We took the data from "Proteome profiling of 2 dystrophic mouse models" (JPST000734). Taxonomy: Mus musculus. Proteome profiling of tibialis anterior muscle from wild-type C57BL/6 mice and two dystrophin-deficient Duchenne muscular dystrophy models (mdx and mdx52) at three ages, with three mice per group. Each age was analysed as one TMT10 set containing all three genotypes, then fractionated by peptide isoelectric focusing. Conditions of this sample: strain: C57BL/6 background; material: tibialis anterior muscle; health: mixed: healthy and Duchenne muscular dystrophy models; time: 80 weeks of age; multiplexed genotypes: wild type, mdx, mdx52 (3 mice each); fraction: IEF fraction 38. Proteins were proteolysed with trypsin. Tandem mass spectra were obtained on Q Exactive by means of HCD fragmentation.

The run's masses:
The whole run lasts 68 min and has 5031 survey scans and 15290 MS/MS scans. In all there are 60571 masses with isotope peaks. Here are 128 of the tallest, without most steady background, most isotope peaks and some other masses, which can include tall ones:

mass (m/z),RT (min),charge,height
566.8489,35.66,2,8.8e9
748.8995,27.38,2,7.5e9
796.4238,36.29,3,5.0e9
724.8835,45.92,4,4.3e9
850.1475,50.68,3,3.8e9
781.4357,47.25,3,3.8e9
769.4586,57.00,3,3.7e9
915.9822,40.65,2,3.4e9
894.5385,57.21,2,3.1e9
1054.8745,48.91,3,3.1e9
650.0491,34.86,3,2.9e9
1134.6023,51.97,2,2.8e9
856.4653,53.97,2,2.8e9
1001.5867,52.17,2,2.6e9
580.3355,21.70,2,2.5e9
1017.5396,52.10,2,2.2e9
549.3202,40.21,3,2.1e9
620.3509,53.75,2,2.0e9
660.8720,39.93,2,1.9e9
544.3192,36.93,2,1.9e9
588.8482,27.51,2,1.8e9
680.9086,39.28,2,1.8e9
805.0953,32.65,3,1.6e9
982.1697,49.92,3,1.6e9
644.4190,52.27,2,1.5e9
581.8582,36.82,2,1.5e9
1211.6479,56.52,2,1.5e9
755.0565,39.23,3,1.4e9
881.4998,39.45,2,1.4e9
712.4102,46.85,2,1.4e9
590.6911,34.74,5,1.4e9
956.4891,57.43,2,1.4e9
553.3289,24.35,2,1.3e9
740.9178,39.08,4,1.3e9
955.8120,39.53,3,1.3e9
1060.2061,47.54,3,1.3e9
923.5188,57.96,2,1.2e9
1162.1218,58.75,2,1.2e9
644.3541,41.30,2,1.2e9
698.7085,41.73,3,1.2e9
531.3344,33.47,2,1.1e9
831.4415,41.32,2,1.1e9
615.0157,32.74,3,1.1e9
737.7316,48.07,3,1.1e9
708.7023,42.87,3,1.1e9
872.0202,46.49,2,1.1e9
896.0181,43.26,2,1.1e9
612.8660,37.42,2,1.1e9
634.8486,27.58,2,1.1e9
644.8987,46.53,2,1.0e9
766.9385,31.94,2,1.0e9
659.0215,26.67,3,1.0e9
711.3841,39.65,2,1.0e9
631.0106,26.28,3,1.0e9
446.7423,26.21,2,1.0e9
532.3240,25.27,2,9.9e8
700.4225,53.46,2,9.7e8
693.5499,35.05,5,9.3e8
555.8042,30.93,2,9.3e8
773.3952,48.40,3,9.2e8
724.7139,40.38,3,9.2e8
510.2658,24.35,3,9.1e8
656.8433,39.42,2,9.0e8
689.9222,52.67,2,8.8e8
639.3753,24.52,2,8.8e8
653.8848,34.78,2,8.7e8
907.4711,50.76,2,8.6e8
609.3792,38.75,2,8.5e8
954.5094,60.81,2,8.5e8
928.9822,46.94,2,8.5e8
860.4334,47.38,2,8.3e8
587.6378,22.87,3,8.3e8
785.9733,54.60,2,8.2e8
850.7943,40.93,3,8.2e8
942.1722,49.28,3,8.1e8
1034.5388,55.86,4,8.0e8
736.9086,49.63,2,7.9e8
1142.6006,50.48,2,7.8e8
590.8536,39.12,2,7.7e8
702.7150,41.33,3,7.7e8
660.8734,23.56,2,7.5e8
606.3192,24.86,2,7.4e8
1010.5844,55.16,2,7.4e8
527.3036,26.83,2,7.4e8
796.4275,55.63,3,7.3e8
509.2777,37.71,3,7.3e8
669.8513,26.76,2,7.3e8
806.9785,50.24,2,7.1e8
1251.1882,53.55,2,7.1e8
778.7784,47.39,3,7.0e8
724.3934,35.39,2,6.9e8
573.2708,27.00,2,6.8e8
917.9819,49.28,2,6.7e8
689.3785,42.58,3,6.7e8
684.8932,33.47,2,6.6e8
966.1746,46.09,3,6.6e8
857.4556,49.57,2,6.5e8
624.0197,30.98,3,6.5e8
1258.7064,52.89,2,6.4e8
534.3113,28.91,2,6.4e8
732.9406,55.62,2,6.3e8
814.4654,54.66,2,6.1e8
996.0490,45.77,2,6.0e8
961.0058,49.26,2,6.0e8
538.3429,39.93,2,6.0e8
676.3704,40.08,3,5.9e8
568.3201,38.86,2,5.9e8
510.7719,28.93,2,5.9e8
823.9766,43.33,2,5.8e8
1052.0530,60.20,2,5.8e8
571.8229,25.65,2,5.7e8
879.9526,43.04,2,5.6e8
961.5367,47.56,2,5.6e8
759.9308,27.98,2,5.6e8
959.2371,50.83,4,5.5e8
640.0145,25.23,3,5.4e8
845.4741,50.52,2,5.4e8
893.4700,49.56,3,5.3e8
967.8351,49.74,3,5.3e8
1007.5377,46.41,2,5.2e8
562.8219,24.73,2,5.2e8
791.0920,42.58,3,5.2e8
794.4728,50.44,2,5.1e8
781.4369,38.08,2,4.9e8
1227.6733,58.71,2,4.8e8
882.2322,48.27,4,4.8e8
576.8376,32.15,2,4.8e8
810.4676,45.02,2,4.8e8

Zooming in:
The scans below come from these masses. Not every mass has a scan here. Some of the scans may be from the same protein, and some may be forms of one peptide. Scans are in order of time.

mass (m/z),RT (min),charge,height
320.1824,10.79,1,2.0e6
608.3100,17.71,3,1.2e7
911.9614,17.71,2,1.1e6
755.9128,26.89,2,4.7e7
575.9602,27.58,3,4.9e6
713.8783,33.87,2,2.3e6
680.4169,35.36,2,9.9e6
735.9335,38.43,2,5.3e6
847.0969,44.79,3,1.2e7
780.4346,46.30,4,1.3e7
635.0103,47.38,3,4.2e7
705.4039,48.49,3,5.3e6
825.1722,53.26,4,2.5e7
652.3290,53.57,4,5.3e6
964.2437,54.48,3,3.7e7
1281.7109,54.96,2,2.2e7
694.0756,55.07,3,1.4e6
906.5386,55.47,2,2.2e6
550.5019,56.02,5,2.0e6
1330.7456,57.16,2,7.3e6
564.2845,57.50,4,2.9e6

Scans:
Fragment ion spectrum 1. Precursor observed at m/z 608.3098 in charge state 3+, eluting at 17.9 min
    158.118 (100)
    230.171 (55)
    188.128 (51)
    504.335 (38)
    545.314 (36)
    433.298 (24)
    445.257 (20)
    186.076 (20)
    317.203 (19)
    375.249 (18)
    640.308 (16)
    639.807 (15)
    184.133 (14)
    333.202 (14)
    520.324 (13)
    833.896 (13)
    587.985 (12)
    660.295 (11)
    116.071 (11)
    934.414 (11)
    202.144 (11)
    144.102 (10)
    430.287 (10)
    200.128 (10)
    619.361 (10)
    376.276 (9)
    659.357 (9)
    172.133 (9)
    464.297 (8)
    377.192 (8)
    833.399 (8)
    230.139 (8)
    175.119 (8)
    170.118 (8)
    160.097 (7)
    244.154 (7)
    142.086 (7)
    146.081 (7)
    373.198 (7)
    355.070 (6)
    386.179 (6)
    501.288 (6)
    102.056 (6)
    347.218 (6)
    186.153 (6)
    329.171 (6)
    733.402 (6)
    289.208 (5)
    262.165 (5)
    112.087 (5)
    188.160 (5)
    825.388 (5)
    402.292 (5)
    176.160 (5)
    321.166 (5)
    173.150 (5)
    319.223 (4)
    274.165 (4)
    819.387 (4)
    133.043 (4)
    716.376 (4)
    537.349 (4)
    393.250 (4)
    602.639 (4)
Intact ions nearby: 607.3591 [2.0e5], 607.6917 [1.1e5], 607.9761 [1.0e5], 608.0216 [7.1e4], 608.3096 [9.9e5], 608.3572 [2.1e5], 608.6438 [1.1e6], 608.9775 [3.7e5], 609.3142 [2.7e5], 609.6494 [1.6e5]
Fragment annotation: y1 (376.276), y2 (433.298), y3 (504.335), y4 (619.361), y5 (733.402), y6^2 (445.257), y9^2 (639.807), b1 (317.203), b2 (430.287), b3 (545.314), b4 (659.357), b5 (819.387), b6 (934.414), b9^2 (660.295), y3-NH3^2 (244.154), y5-NH3 (716.376), a1 (289.208), a2 (402.292), p-NH3^3 (602.639), DRN internal (386.179), immonium R-NH3 (112.087), immonium C(cam) (133.043), tag ion (230.171), y9^2 13C (640.308)
Putative peptide: (tmt)-SIDNC(cam)DRNDAGK(tmt), 99%

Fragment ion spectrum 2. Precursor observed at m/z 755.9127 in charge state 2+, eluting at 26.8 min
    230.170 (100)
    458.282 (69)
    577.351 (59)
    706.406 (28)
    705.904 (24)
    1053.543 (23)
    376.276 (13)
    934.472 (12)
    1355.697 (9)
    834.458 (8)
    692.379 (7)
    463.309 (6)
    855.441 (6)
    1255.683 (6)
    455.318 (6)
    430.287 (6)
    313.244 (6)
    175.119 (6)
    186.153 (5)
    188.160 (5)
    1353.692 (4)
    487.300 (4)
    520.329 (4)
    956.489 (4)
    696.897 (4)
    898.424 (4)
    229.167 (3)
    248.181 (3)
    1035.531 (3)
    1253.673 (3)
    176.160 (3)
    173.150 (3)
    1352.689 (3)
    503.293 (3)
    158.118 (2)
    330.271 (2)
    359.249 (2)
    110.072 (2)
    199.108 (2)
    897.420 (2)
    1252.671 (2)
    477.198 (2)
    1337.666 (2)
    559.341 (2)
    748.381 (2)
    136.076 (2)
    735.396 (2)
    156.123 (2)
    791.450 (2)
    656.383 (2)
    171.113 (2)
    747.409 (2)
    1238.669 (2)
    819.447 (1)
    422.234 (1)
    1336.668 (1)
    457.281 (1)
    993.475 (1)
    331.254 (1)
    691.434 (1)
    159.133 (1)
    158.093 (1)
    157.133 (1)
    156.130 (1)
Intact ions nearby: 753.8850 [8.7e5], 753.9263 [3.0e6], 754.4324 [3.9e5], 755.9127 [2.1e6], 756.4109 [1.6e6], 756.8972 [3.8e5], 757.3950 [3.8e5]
Fragment annotation: y1 (376.276), y2 (463.309), y3 (520.329), y4 (577.351), y5 (692.379), y6 (855.441), y7 (956.489), y8 (1053.543), b1 (458.282), b3 (656.383), b4 (819.447), b5 (934.472), y1-NH3 (359.249), y4-H2O (559.341), y8-H2O (1035.531), a1 (430.287), a4 (791.450), PT-CO internal (171.113), PT internal (199.108), PTYD internal (477.198), immonium Y (136.076), tag ion (230.170)
Putative peptide: (tmt)-K(succ)PTYDGGSK(tmt), 90%

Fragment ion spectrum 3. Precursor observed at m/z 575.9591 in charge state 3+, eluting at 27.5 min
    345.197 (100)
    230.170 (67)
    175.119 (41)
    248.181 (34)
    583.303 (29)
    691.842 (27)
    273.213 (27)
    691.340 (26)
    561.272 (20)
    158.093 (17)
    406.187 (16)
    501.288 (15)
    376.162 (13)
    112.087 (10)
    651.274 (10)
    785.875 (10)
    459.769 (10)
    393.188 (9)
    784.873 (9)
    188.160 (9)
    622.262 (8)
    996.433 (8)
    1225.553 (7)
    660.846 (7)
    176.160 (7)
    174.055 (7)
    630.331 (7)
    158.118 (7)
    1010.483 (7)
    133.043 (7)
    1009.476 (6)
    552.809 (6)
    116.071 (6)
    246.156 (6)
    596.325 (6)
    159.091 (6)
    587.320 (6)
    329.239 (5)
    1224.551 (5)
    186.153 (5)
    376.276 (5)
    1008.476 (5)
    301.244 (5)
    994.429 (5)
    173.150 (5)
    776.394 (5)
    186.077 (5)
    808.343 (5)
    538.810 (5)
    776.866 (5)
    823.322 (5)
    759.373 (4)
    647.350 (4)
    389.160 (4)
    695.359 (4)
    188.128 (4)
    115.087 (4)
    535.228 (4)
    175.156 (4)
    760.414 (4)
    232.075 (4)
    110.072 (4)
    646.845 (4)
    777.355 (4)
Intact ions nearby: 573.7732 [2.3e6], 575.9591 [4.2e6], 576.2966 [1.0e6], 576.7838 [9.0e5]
Fragment annotation: y1 (175.119), y2 (246.156), y3 (406.187), y4 (535.228), y5 (622.262), y6 (808.343), y7^2 (583.303), y9^2 (691.340), b1 (345.197), b3 (561.272), b4^2 (459.769), b5^2 (552.809), b6^2 (596.325), b7^2 (660.846), y1-NH3 (158.093), y3-NH3 (389.160), b6-H2O^2 (587.320), C(cam)A internal (232.075), immonium R-NH3 (112.087), immonium C(cam) (133.043), immonium W (159.091), tag ion (230.170), y9^2 13C (691.842)
Putative peptide: (tmt)-N(deam)TDK(tmt)WSEC(cam)AR, 99%

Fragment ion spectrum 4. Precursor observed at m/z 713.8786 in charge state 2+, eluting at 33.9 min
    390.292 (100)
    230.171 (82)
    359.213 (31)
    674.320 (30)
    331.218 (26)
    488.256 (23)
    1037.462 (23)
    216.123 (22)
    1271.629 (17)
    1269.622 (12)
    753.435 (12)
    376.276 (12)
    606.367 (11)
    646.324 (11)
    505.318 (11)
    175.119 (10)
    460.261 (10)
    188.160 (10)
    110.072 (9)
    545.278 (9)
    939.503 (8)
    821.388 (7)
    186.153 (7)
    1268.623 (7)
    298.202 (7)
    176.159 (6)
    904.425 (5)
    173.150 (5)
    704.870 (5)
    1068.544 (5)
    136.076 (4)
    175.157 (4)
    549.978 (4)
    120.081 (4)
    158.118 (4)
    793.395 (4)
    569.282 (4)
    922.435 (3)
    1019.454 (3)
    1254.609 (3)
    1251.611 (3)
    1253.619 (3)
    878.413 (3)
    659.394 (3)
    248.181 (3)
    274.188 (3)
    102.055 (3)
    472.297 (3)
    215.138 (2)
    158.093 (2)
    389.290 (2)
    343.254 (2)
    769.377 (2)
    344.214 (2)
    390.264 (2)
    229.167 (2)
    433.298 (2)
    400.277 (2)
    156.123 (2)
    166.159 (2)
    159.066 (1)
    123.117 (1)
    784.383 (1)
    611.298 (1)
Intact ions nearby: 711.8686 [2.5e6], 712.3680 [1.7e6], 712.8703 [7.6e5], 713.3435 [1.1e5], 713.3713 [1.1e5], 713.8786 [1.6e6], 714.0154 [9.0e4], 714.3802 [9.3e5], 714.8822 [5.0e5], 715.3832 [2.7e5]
Fragment annotation: no ion series assigned
Putative peptide: no confident match

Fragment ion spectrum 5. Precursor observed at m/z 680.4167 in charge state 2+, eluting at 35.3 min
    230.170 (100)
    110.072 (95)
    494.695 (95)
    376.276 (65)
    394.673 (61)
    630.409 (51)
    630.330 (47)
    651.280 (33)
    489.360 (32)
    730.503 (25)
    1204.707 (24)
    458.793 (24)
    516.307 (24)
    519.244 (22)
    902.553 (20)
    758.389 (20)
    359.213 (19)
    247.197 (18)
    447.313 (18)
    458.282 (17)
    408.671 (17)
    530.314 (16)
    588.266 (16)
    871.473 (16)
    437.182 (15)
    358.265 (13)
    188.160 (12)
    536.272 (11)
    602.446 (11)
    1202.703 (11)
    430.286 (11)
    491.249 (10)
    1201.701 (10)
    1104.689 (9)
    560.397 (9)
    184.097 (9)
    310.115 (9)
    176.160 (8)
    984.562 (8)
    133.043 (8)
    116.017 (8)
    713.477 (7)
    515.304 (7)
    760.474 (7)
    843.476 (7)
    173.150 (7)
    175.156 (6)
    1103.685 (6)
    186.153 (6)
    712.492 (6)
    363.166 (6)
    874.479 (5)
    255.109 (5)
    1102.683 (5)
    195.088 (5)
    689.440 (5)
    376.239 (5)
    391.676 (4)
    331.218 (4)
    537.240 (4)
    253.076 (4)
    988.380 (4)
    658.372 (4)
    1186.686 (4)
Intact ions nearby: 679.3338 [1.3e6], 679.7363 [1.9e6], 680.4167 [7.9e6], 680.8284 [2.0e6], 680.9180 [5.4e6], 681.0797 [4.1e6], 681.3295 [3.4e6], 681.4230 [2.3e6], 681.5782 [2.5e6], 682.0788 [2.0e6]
Fragment annotation: y1 (376.276), y2 (489.360), y3 (602.446), y4 (730.503), y6 (902.553), b1 (458.282), b2 (515.304), b3 (630.330), b4 (758.389), b5 (871.473), b6 (984.562), y1-H2O (358.265), y4-H2O (712.492), y4-NH3 (713.477), a1 (430.286), a5 (843.476), tag ion (230.170)
Putative peptide: (tmt)-K(succ)GDQILK(tmt), 90%

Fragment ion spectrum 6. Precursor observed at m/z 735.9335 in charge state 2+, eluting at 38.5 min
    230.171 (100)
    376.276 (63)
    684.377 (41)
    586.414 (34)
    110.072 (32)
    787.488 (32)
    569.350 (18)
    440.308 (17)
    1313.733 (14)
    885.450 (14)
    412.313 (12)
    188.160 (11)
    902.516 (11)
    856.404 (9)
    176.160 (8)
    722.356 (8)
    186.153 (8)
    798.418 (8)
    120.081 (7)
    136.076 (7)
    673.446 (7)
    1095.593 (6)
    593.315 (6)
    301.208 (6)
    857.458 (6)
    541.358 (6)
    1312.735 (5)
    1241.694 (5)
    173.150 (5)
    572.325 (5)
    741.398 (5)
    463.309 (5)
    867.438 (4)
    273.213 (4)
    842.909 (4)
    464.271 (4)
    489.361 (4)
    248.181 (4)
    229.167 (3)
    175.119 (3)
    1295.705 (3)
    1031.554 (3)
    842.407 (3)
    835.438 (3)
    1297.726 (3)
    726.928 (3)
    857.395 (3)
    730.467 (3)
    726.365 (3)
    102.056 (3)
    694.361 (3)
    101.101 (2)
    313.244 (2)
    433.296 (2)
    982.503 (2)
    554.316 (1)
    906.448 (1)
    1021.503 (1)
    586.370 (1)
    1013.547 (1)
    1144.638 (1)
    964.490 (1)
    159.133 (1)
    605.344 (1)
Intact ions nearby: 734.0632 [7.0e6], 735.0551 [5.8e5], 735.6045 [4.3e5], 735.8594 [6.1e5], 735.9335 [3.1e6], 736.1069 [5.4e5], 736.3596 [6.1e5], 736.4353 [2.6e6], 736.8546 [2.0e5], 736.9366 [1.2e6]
Fragment annotation: y1 (376.276), y2 (489.361), y3 (586.414), y4 (673.446), y5 (730.467), y6 (787.488), y7 (902.516), y8 (1031.554), y9 (1144.638), b2 (440.308), b3 (569.350), b4 (684.377), b5 (741.398), b6 (798.418), b7 (885.450), b8 (982.503), b9 (1095.593), y8-H2O (1013.547), b7-H2O (867.438), b8-H2O (964.490), a2 (412.313), a3 (541.358), a7 (857.458), p-H2O^2 (726.928), immonium E (102.056), tag ion (230.171)
Putative peptide: (tmt)-PLEDGGSPIK(tmt), 99%

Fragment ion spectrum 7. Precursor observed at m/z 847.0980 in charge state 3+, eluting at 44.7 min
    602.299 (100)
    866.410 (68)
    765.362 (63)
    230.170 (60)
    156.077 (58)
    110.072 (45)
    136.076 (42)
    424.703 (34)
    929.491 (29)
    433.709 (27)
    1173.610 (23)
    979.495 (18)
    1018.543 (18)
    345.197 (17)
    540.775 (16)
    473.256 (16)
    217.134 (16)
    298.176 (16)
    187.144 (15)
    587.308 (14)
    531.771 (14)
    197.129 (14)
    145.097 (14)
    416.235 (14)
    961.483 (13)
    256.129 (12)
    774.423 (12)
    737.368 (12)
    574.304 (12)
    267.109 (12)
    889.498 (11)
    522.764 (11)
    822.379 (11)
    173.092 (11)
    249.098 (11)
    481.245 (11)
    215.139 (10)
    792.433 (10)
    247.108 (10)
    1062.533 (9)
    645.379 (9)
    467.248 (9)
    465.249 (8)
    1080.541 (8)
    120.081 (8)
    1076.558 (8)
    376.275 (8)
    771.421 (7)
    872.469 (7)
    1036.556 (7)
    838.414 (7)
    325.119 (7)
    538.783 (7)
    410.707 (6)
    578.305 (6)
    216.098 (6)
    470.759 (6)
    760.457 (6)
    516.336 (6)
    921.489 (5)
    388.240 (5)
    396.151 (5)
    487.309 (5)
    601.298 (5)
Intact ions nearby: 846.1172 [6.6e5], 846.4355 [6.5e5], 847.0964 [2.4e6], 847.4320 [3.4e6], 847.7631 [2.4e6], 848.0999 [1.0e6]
Fragment annotation: y1 (156.077), y4 (771.421), y5 (872.469), y6 (929.491), y6^2 (465.249), y7 (1076.558), y7^2 (538.783), y8 (1173.610), y8^2 (587.308), y17^2 (1062.533), b1 (345.197), b2 (416.235), b3 (473.256), b4 (602.299), b5 (765.362), b6 (866.410), b7 (979.495), b8 (1080.541), y2-H2O (267.109), y3-H2O (396.151), y8-H2O^2 (578.305), b7-H2O (961.483), a2 (388.240), a4 (574.304), a5 (737.368), a6 (838.414), TA-CO internal (145.097), TA internal (173.092), TI-CO internal (187.144), TI-H2O internal (197.129), TI internal (215.139), TN internal (216.098), K(tmt)E internal (487.309), GTK(tmt) internal (516.336), GTK(tmt)E internal (645.379), PFGTK(tmt) internal (760.457), PFGTK(tmt)E internal (889.498), immonium H (110.072), immonium F (120.081), immonium Y (136.076), tag ion (230.170)
Putative peptide: (tmt)-DAGEYTITATNPFGTK(tmt)EEH, 99%

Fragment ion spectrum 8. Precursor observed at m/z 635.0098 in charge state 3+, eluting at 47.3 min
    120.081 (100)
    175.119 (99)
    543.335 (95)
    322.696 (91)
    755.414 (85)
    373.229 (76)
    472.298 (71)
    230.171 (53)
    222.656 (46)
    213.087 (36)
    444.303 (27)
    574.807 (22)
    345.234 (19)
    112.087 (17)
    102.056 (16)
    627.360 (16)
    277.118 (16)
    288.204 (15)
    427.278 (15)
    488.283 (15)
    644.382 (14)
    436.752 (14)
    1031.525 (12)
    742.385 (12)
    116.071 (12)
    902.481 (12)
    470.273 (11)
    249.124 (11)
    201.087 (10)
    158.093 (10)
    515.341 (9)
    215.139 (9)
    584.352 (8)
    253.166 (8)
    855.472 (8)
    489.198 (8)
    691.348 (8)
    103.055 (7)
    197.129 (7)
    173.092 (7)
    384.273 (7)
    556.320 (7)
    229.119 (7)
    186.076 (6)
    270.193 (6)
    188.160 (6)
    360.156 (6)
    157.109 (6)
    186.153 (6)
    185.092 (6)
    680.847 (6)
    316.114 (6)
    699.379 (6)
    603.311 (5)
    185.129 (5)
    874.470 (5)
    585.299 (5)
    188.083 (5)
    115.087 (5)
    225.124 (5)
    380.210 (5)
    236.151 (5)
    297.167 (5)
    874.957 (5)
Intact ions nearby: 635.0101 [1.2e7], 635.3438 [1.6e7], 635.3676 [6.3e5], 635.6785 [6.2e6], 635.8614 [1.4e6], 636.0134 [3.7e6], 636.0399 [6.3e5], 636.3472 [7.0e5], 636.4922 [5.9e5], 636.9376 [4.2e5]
Fragment annotation: y1 (175.119), y3 (444.303), y3^2 (222.656), y5 (644.382), y5^2 (322.696), y6^2 (380.210), y7^2 (436.752), y9^2 (574.807), y11^2 (680.847), b1 (373.229), b2 (472.298), b3 (543.335), b5 (755.414), b6 (902.481), b7 (1031.525), y1-H2O (157.109), y1-NH3 (158.093), y3-NH3 (427.278), y4-NH3 (556.320), y5-NH3 (627.360), y6-NH3 (742.385), y7-NH3 (855.472), a1 (345.234), a3 (515.341), AE-CO internal (173.092), PD-CO internal (185.092), AE internal (201.087), PD internal (213.087), LD internal (229.119), FE-CO internal (249.124), LR internal (270.193), FE internal (277.118), DAE internal (316.114), PDF internal (360.156), AELR internal (470.273), PDFE internal (489.198), immonium E (102.056), immonium R-NH3 (112.087), immonium F (120.081), tag ion (230.171)
Putative peptide: (tmt)-E(me)VAPDFELDAELRR, 90%

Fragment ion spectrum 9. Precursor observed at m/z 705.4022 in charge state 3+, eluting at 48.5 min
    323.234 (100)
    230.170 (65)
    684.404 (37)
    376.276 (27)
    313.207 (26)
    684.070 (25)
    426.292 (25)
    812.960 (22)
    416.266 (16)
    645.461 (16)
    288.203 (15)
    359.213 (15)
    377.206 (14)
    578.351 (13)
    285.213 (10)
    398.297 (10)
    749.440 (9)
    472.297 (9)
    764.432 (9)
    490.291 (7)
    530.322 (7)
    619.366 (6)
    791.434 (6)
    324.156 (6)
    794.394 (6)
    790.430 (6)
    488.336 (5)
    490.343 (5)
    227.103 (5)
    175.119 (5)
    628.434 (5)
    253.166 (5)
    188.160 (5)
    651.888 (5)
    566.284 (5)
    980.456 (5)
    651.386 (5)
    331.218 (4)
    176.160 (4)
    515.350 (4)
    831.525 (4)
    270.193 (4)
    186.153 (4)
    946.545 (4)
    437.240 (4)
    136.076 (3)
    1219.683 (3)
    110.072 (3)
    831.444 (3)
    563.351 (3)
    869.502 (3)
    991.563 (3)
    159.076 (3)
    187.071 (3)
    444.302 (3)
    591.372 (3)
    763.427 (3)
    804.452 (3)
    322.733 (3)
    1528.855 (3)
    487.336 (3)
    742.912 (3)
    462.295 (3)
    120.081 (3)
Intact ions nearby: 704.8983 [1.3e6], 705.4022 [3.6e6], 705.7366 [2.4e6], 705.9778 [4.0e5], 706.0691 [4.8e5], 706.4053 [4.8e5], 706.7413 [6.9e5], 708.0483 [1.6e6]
Fragment annotation: y1 (376.276), y3 (645.461), y3^2 (323.234), y5 (831.525), y5^2 (416.266), y6 (946.545), y7^2 (530.322), y9^2 (651.386), y11^2 (764.432), y12^2 (812.960), y13^2 (869.502), b1 (377.206), b2 (490.291), y2-NH3 (515.350), y3-NH3 (628.434), y12-NH3^2 (804.452), b2-CH4SO (426.292), b5-CH4SO (749.440), b7-CH4SO (991.563), b9-CH4SO (1219.683), a2 (462.295), p-CH4SO^3 (684.070), DA-CO internal (159.076), DA internal (187.071), PE internal (227.103), LR internal (270.193), PPE internal (324.156), LPPE internal (437.240), PPEIE internal (566.284), tag ion (230.170), y9^2 13C (651.888), p-CH4SO^3 13C (684.404)
Putative peptide: (tmt)-M(ox)LPPEIELDADLRK(tmt), 99%

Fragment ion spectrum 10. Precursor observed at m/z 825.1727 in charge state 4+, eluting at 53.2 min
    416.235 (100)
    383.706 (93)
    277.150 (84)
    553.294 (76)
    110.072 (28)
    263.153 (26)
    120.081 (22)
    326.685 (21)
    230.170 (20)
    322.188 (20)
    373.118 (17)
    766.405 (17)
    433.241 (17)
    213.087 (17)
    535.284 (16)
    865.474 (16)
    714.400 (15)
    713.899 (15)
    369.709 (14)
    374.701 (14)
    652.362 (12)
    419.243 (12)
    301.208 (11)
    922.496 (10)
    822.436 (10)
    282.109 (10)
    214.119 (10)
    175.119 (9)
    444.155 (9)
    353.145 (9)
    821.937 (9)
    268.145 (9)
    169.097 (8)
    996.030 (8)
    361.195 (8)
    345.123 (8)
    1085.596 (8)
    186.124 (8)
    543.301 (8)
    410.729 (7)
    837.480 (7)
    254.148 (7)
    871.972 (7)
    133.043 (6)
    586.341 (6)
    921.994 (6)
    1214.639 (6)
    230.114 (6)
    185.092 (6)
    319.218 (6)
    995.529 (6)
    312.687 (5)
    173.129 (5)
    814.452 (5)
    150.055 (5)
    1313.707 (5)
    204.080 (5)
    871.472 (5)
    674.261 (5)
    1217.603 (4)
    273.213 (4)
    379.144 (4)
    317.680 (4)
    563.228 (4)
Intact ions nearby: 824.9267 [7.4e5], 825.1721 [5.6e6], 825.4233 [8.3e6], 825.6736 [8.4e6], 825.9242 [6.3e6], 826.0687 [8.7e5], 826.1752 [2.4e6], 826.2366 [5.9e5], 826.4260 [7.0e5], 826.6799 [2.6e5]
Fragment annotation: y1 (175.119), y2 (322.188), y7 (1085.596), y7^2 (543.301), y8 (1214.639), y9 (1313.707), y10^2 (713.899), y12^2 (821.937), y13^2 (871.472), y14^2 (921.994), y15^2 (995.529), b1 (301.208), b2 (416.235), b3 (553.294), b3^2 (277.150), b4 (652.362), b4^2 (326.685), b5 (766.405), b5^2 (383.706), b6 (865.474), b6^2 (433.241), b3-H2O (535.284), b3-H2O^2 (268.145), b4-H2O^2 (317.680), b5-H2O^2 (374.701), a1 (273.213), a6 (837.480), PD-CO internal (185.092), VN-CO internal (186.124), PD internal (213.087), VN internal (214.119), PDC(cam) internal (373.118), C(cam)AF internal (379.144), PDC(cam)A internal (444.155), immonium H (110.072), immonium F (120.081), immonium C(cam) (133.043), tag ion (230.170), y10^2 13C (714.400), y12^2 13C (822.436), y13^2 13C (871.972), y14^2 13C (922.496), y15^2 13C (996.030)
Putative peptide: (tmt)-AN(deam)HVNVPDC(cam)AFTVTDLVEGGK(tmt)YEFR, 99%

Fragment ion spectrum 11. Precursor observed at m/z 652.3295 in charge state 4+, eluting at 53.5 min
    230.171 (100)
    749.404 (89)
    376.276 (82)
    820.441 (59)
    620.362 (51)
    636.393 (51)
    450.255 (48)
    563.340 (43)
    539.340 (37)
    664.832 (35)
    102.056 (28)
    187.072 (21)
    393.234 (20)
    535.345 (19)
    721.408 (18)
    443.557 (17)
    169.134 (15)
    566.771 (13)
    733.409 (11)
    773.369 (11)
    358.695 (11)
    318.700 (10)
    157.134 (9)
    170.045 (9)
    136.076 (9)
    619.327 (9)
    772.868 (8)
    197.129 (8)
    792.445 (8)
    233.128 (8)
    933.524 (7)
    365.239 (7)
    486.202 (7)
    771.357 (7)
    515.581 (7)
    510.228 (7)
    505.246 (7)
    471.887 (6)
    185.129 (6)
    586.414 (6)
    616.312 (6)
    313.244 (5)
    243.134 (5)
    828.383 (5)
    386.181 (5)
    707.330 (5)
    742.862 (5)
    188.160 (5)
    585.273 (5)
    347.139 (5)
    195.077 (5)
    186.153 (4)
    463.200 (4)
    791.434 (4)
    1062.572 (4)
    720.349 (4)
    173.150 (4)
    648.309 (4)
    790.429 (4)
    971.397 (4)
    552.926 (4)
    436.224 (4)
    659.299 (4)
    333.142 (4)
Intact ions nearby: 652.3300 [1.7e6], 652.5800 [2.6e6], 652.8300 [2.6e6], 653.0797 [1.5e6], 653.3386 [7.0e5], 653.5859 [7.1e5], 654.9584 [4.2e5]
Fragment annotation: no ion series assigned
Putative peptide: none found

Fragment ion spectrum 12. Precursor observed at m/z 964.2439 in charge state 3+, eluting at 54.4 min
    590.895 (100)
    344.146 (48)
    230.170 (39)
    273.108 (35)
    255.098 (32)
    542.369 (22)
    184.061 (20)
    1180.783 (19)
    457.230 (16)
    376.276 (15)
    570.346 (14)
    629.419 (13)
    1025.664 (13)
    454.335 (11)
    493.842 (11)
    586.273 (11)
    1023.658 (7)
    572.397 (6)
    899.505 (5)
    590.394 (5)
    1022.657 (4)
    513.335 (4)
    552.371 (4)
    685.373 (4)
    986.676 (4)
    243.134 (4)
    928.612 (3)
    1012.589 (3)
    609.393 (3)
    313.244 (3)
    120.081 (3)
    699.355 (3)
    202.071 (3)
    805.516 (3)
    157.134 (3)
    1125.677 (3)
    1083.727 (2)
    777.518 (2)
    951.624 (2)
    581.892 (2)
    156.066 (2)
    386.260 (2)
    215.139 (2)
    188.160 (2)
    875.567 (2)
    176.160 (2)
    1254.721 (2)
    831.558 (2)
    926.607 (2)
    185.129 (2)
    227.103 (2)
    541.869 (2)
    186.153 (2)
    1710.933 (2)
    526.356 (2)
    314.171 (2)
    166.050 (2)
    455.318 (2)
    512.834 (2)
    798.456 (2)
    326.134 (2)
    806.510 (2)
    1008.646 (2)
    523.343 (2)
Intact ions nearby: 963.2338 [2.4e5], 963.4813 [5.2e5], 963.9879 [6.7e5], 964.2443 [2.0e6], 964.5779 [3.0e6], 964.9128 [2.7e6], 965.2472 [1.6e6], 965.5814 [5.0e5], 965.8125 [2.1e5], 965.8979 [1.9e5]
Fragment annotation: y1 (376.276), y3 (572.397), y4 (629.419), y5 (986.676), y5^2 (493.842), y6 (1083.727), y6^2 (542.369), y7 (1180.783), y7^2 (590.895), b12^2 (798.456), b13 (1710.933), AIE internal (314.171), LDK(succ) internal (457.230), PPK(tmt) internal (552.371), PPK(tmt)G internal (609.393), PPK(tmt)GPV internal (805.516), tag ion (230.170)
Putative peptide: (tmt)-TAAIEIITLDK(succ)PDPPK(tmt)GPVK(tmt), 30%

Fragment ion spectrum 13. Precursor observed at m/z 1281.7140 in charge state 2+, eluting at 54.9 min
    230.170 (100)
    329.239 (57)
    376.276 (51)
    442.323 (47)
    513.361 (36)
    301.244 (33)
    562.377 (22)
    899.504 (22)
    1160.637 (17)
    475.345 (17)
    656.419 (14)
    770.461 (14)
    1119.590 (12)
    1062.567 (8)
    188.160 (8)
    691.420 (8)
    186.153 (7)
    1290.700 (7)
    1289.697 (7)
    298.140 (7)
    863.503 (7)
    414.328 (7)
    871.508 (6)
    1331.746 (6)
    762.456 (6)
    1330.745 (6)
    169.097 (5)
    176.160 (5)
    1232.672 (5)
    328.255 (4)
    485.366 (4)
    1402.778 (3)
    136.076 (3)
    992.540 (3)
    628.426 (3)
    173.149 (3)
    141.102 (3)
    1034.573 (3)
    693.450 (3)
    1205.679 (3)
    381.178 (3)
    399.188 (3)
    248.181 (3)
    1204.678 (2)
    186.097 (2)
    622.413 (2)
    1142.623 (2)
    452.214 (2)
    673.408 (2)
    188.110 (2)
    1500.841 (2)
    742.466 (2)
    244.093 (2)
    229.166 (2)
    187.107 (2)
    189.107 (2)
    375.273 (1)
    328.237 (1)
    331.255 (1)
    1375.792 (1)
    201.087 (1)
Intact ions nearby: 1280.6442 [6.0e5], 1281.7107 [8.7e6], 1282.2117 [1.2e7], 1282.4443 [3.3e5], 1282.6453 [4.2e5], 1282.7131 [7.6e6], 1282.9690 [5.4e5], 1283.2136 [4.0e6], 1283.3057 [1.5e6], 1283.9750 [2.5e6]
Fragment annotation: y1 (376.276), y2 (475.345), y3 (562.377), y4 (691.420), y5 (762.456), y6 (863.503), y7 (992.540), y9 (1160.637), y11 (1330.745), y13 (1500.841), b1 (329.239), b2 (442.323), b3 (513.361), b4 (656.419), b5 (770.461), b6 (899.504), b7 (1062.567), b8 (1119.590), b9 (1232.672), b10 (1289.697), b11 (1402.778), y4-H2O (673.408), y9-H2O (1142.623), a1 (301.244), a2 (414.328), a3 (485.366), a4 (628.426), a5 (742.466), a6 (871.508), a7 (1034.573), a9 (1204.678), PA-CO internal (141.102), PA internal (169.097), SV internal (187.107), AE internal (201.087), NE internal (244.093), PAE internal (298.140), PAET internal (399.188), immonium Y (136.076), tag ion (230.170), a9 13C (1205.679), b10 13C (1290.700), y11 13C (1331.746)
Putative peptide: (tmt)-VLAE(me)NEYGIGLPAETAESVK(tmt), 90%

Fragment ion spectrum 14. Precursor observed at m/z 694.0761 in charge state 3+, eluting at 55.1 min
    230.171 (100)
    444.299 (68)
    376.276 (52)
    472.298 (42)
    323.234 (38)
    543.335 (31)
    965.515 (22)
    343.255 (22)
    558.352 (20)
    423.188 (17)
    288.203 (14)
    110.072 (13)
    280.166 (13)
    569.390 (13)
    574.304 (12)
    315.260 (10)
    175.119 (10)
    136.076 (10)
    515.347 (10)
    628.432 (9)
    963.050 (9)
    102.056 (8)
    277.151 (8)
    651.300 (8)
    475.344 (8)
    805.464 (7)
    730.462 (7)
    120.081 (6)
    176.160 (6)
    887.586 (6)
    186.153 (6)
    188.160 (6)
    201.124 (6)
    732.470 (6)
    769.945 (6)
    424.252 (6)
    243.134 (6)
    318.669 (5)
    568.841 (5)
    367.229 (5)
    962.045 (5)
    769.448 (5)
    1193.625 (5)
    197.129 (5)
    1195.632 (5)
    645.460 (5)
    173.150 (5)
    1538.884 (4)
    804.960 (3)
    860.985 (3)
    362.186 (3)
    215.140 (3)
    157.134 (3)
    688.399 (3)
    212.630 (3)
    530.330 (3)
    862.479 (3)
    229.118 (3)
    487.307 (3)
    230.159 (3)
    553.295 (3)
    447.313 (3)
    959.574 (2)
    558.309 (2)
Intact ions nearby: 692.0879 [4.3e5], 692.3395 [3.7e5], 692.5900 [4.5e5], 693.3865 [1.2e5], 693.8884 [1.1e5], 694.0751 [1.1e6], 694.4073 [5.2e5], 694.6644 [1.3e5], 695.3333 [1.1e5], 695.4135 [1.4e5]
Fragment annotation: y1 (376.276), y3 (645.460), y3^2 (323.234), y5 (887.586), y5^2 (444.299), y7^2 (558.352), y11^2 (769.448), y12^2 (804.960), b1 (343.255), b2 (472.298), b3 (543.335), b7 (965.515), b9 (1193.625), y3-NH3 (628.432), a1 (315.260), p-NH3^3 (688.399), ID-CO internal (201.124), LE-CO internal (215.140), ID internal (229.118), LE internal (243.134), PD(-h2o)ID internal (423.188), PD(-h2o)IDLD internal (651.300), immonium E (102.056), tag ion (230.171), y11^2 13C (769.945)
Putative peptide: (tmt)-LEAPD(-h2o)IDLDLELRK(tmt), 45%; alternatively (tmt)-LEAPDID(-h2o)LDLELRK(tmt), 40%
The site of the modification is ambiguous.

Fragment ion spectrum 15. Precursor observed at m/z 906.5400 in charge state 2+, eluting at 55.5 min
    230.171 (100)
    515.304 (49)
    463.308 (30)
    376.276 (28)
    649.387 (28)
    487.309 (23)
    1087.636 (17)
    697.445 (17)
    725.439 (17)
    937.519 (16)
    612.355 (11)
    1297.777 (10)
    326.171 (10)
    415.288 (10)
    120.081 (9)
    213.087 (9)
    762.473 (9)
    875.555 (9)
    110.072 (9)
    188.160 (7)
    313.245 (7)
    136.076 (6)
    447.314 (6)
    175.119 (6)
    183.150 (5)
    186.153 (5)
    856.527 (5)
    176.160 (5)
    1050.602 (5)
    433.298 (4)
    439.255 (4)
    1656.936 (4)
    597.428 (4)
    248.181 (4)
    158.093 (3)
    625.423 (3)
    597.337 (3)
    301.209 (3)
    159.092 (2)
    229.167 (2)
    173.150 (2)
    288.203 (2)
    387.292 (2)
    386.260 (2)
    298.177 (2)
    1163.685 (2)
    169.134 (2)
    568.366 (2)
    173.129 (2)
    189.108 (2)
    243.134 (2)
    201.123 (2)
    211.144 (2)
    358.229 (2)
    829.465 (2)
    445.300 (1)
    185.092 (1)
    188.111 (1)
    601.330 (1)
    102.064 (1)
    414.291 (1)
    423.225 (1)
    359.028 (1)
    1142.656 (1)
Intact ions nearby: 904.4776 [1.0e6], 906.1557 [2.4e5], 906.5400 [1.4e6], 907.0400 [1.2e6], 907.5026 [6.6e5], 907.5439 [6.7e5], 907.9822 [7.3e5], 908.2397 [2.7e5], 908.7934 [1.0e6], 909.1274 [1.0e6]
Fragment annotation: y1 (376.276), y2 (463.308), y3 (649.387), y4 (762.473), y5 (875.555), y7 (1087.636), y9 (1297.777), b2 (515.304), b3 (612.355), b4 (725.439), b6 (937.519), b7 (1050.602), b8 (1163.685), y2-H2O (445.300), a2 (487.309), a4 (697.445), PI-CO internal (183.150), PD-CO internal (185.092), PI internal (211.144), PD internal (213.087), K(succ)P-CO internal (298.177), K(succ)P internal (326.171), PIPD internal (423.225), K(succ)PI internal (439.255), immonium W (159.092), tag ion (230.171)
Putative peptide: (tmt)-GK(succ)PIPDIIWSK(tmt), 90%

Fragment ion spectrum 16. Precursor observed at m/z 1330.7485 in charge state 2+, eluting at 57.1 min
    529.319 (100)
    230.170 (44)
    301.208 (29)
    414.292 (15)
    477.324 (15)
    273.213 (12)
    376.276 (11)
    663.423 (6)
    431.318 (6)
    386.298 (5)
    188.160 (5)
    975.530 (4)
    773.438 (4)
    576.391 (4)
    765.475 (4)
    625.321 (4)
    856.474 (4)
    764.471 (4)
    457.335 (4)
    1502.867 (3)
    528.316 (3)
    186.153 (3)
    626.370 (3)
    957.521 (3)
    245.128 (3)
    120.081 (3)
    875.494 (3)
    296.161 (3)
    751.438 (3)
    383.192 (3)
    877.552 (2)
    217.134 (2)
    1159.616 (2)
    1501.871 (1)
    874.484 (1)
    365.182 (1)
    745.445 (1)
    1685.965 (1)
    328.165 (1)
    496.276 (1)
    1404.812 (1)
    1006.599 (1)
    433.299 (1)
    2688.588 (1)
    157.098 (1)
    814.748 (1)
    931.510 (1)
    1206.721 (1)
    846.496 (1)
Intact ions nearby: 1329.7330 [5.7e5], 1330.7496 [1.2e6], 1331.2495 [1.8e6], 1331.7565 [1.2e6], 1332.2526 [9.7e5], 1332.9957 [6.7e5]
Fragment annotation: y1 (376.276), y2 (477.324), y3 (576.391), y4 (663.423), y5 (764.471), y6 (877.552), y7 (1006.599), y9 (1206.721), y11 (1404.812), y12 (1501.871), y12^2 (751.438), y14 (1685.965), b1 (301.208), b2 (414.292), b3 (529.319), b4 (626.370), b5 (773.438), b6 (874.484), b7 (975.530), b9 (1159.616), b6-H2O (856.474), b7-H2O (957.521), a1 (273.213), a2 (386.298), a5 (745.445), a6 (846.496), PF-CO internal (217.134), PF internal (245.128), PPT internal (296.161), TPSP internal (383.192), PPTSL internal (496.276), PPTSLE internal (625.321), immonium F (120.081), tag ion (230.170)
Putative peptide: (tmt)-ALDPFTTPSPPTSLEITSVTK(tmt), 99%

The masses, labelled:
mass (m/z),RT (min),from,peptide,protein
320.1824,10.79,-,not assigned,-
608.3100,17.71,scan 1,(tmt)-SIDNC(cam)DRNDAGK(tmt),Ttn
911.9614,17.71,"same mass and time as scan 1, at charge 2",(tmt)-SIDNC(cam)DRNDAGK(tmt),Ttn
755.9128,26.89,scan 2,(tmt)-K(succ)PTYDGGSK(tmt),Ttn
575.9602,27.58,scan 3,(tmt)-N(deam)TDK(tmt)WSEC(cam)AR,Ttn
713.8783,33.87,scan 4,not assigned,-
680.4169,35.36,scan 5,(tmt)-K(succ)GDQILK(tmt),Ttn
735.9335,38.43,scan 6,(tmt)-PLEDGGSPIK(tmt),Ttn
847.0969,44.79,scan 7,(tmt)-DAGEYTITATNPFGTK(tmt)EEH,Ttn
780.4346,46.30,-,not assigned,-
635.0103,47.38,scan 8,(tmt)-E(me)VAPDFELDAELRR,Ttn
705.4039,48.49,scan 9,(tmt)-M(ox)LPPEIELDADLRK(tmt),Ttn
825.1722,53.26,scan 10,(tmt)-AN(deam)HVNVPDC(cam)AFTVTDLVEGGK(tmt)YEFR,Ttn
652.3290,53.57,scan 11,not assigned,-
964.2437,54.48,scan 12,(tmt)-TAAIEIITLDK(succ)PDPPK(tmt)GPVK(tmt) (only a guess),"Ttn, if the peptide is right"
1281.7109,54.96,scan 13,(tmt)-VLAE(me)NEYGIGLPAETAESVK(tmt),Ttn
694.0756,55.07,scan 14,(tmt)-LEAPD(-h2o)IDLDLELRK(tmt) (site uncertain),Ttn
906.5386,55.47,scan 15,(tmt)-GK(succ)PIPDIIWSK(tmt),Ttn
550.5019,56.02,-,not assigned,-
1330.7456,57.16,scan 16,(tmt)-ALDPFTTPSPPTSLEITSVTK(tmt),Ttn
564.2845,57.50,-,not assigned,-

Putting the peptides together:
- Scans 1, 2, 3, 5, 6, 7, 8, 9, 10, 13, 14, 15 and 16: 13 peptides of Titin (Ttn, A2ASS6). These scans cover residues 22112-22136, 22235-22253, 22285-22294, 22560-22573, 22890-22896, 23644-23657, 23814-23833, 24250-24258, 24726-24739, 24962-24971, 25870-25881, 26522-26532 and 27765-27785 of its 35213 residues. Scan 12 may belong here too.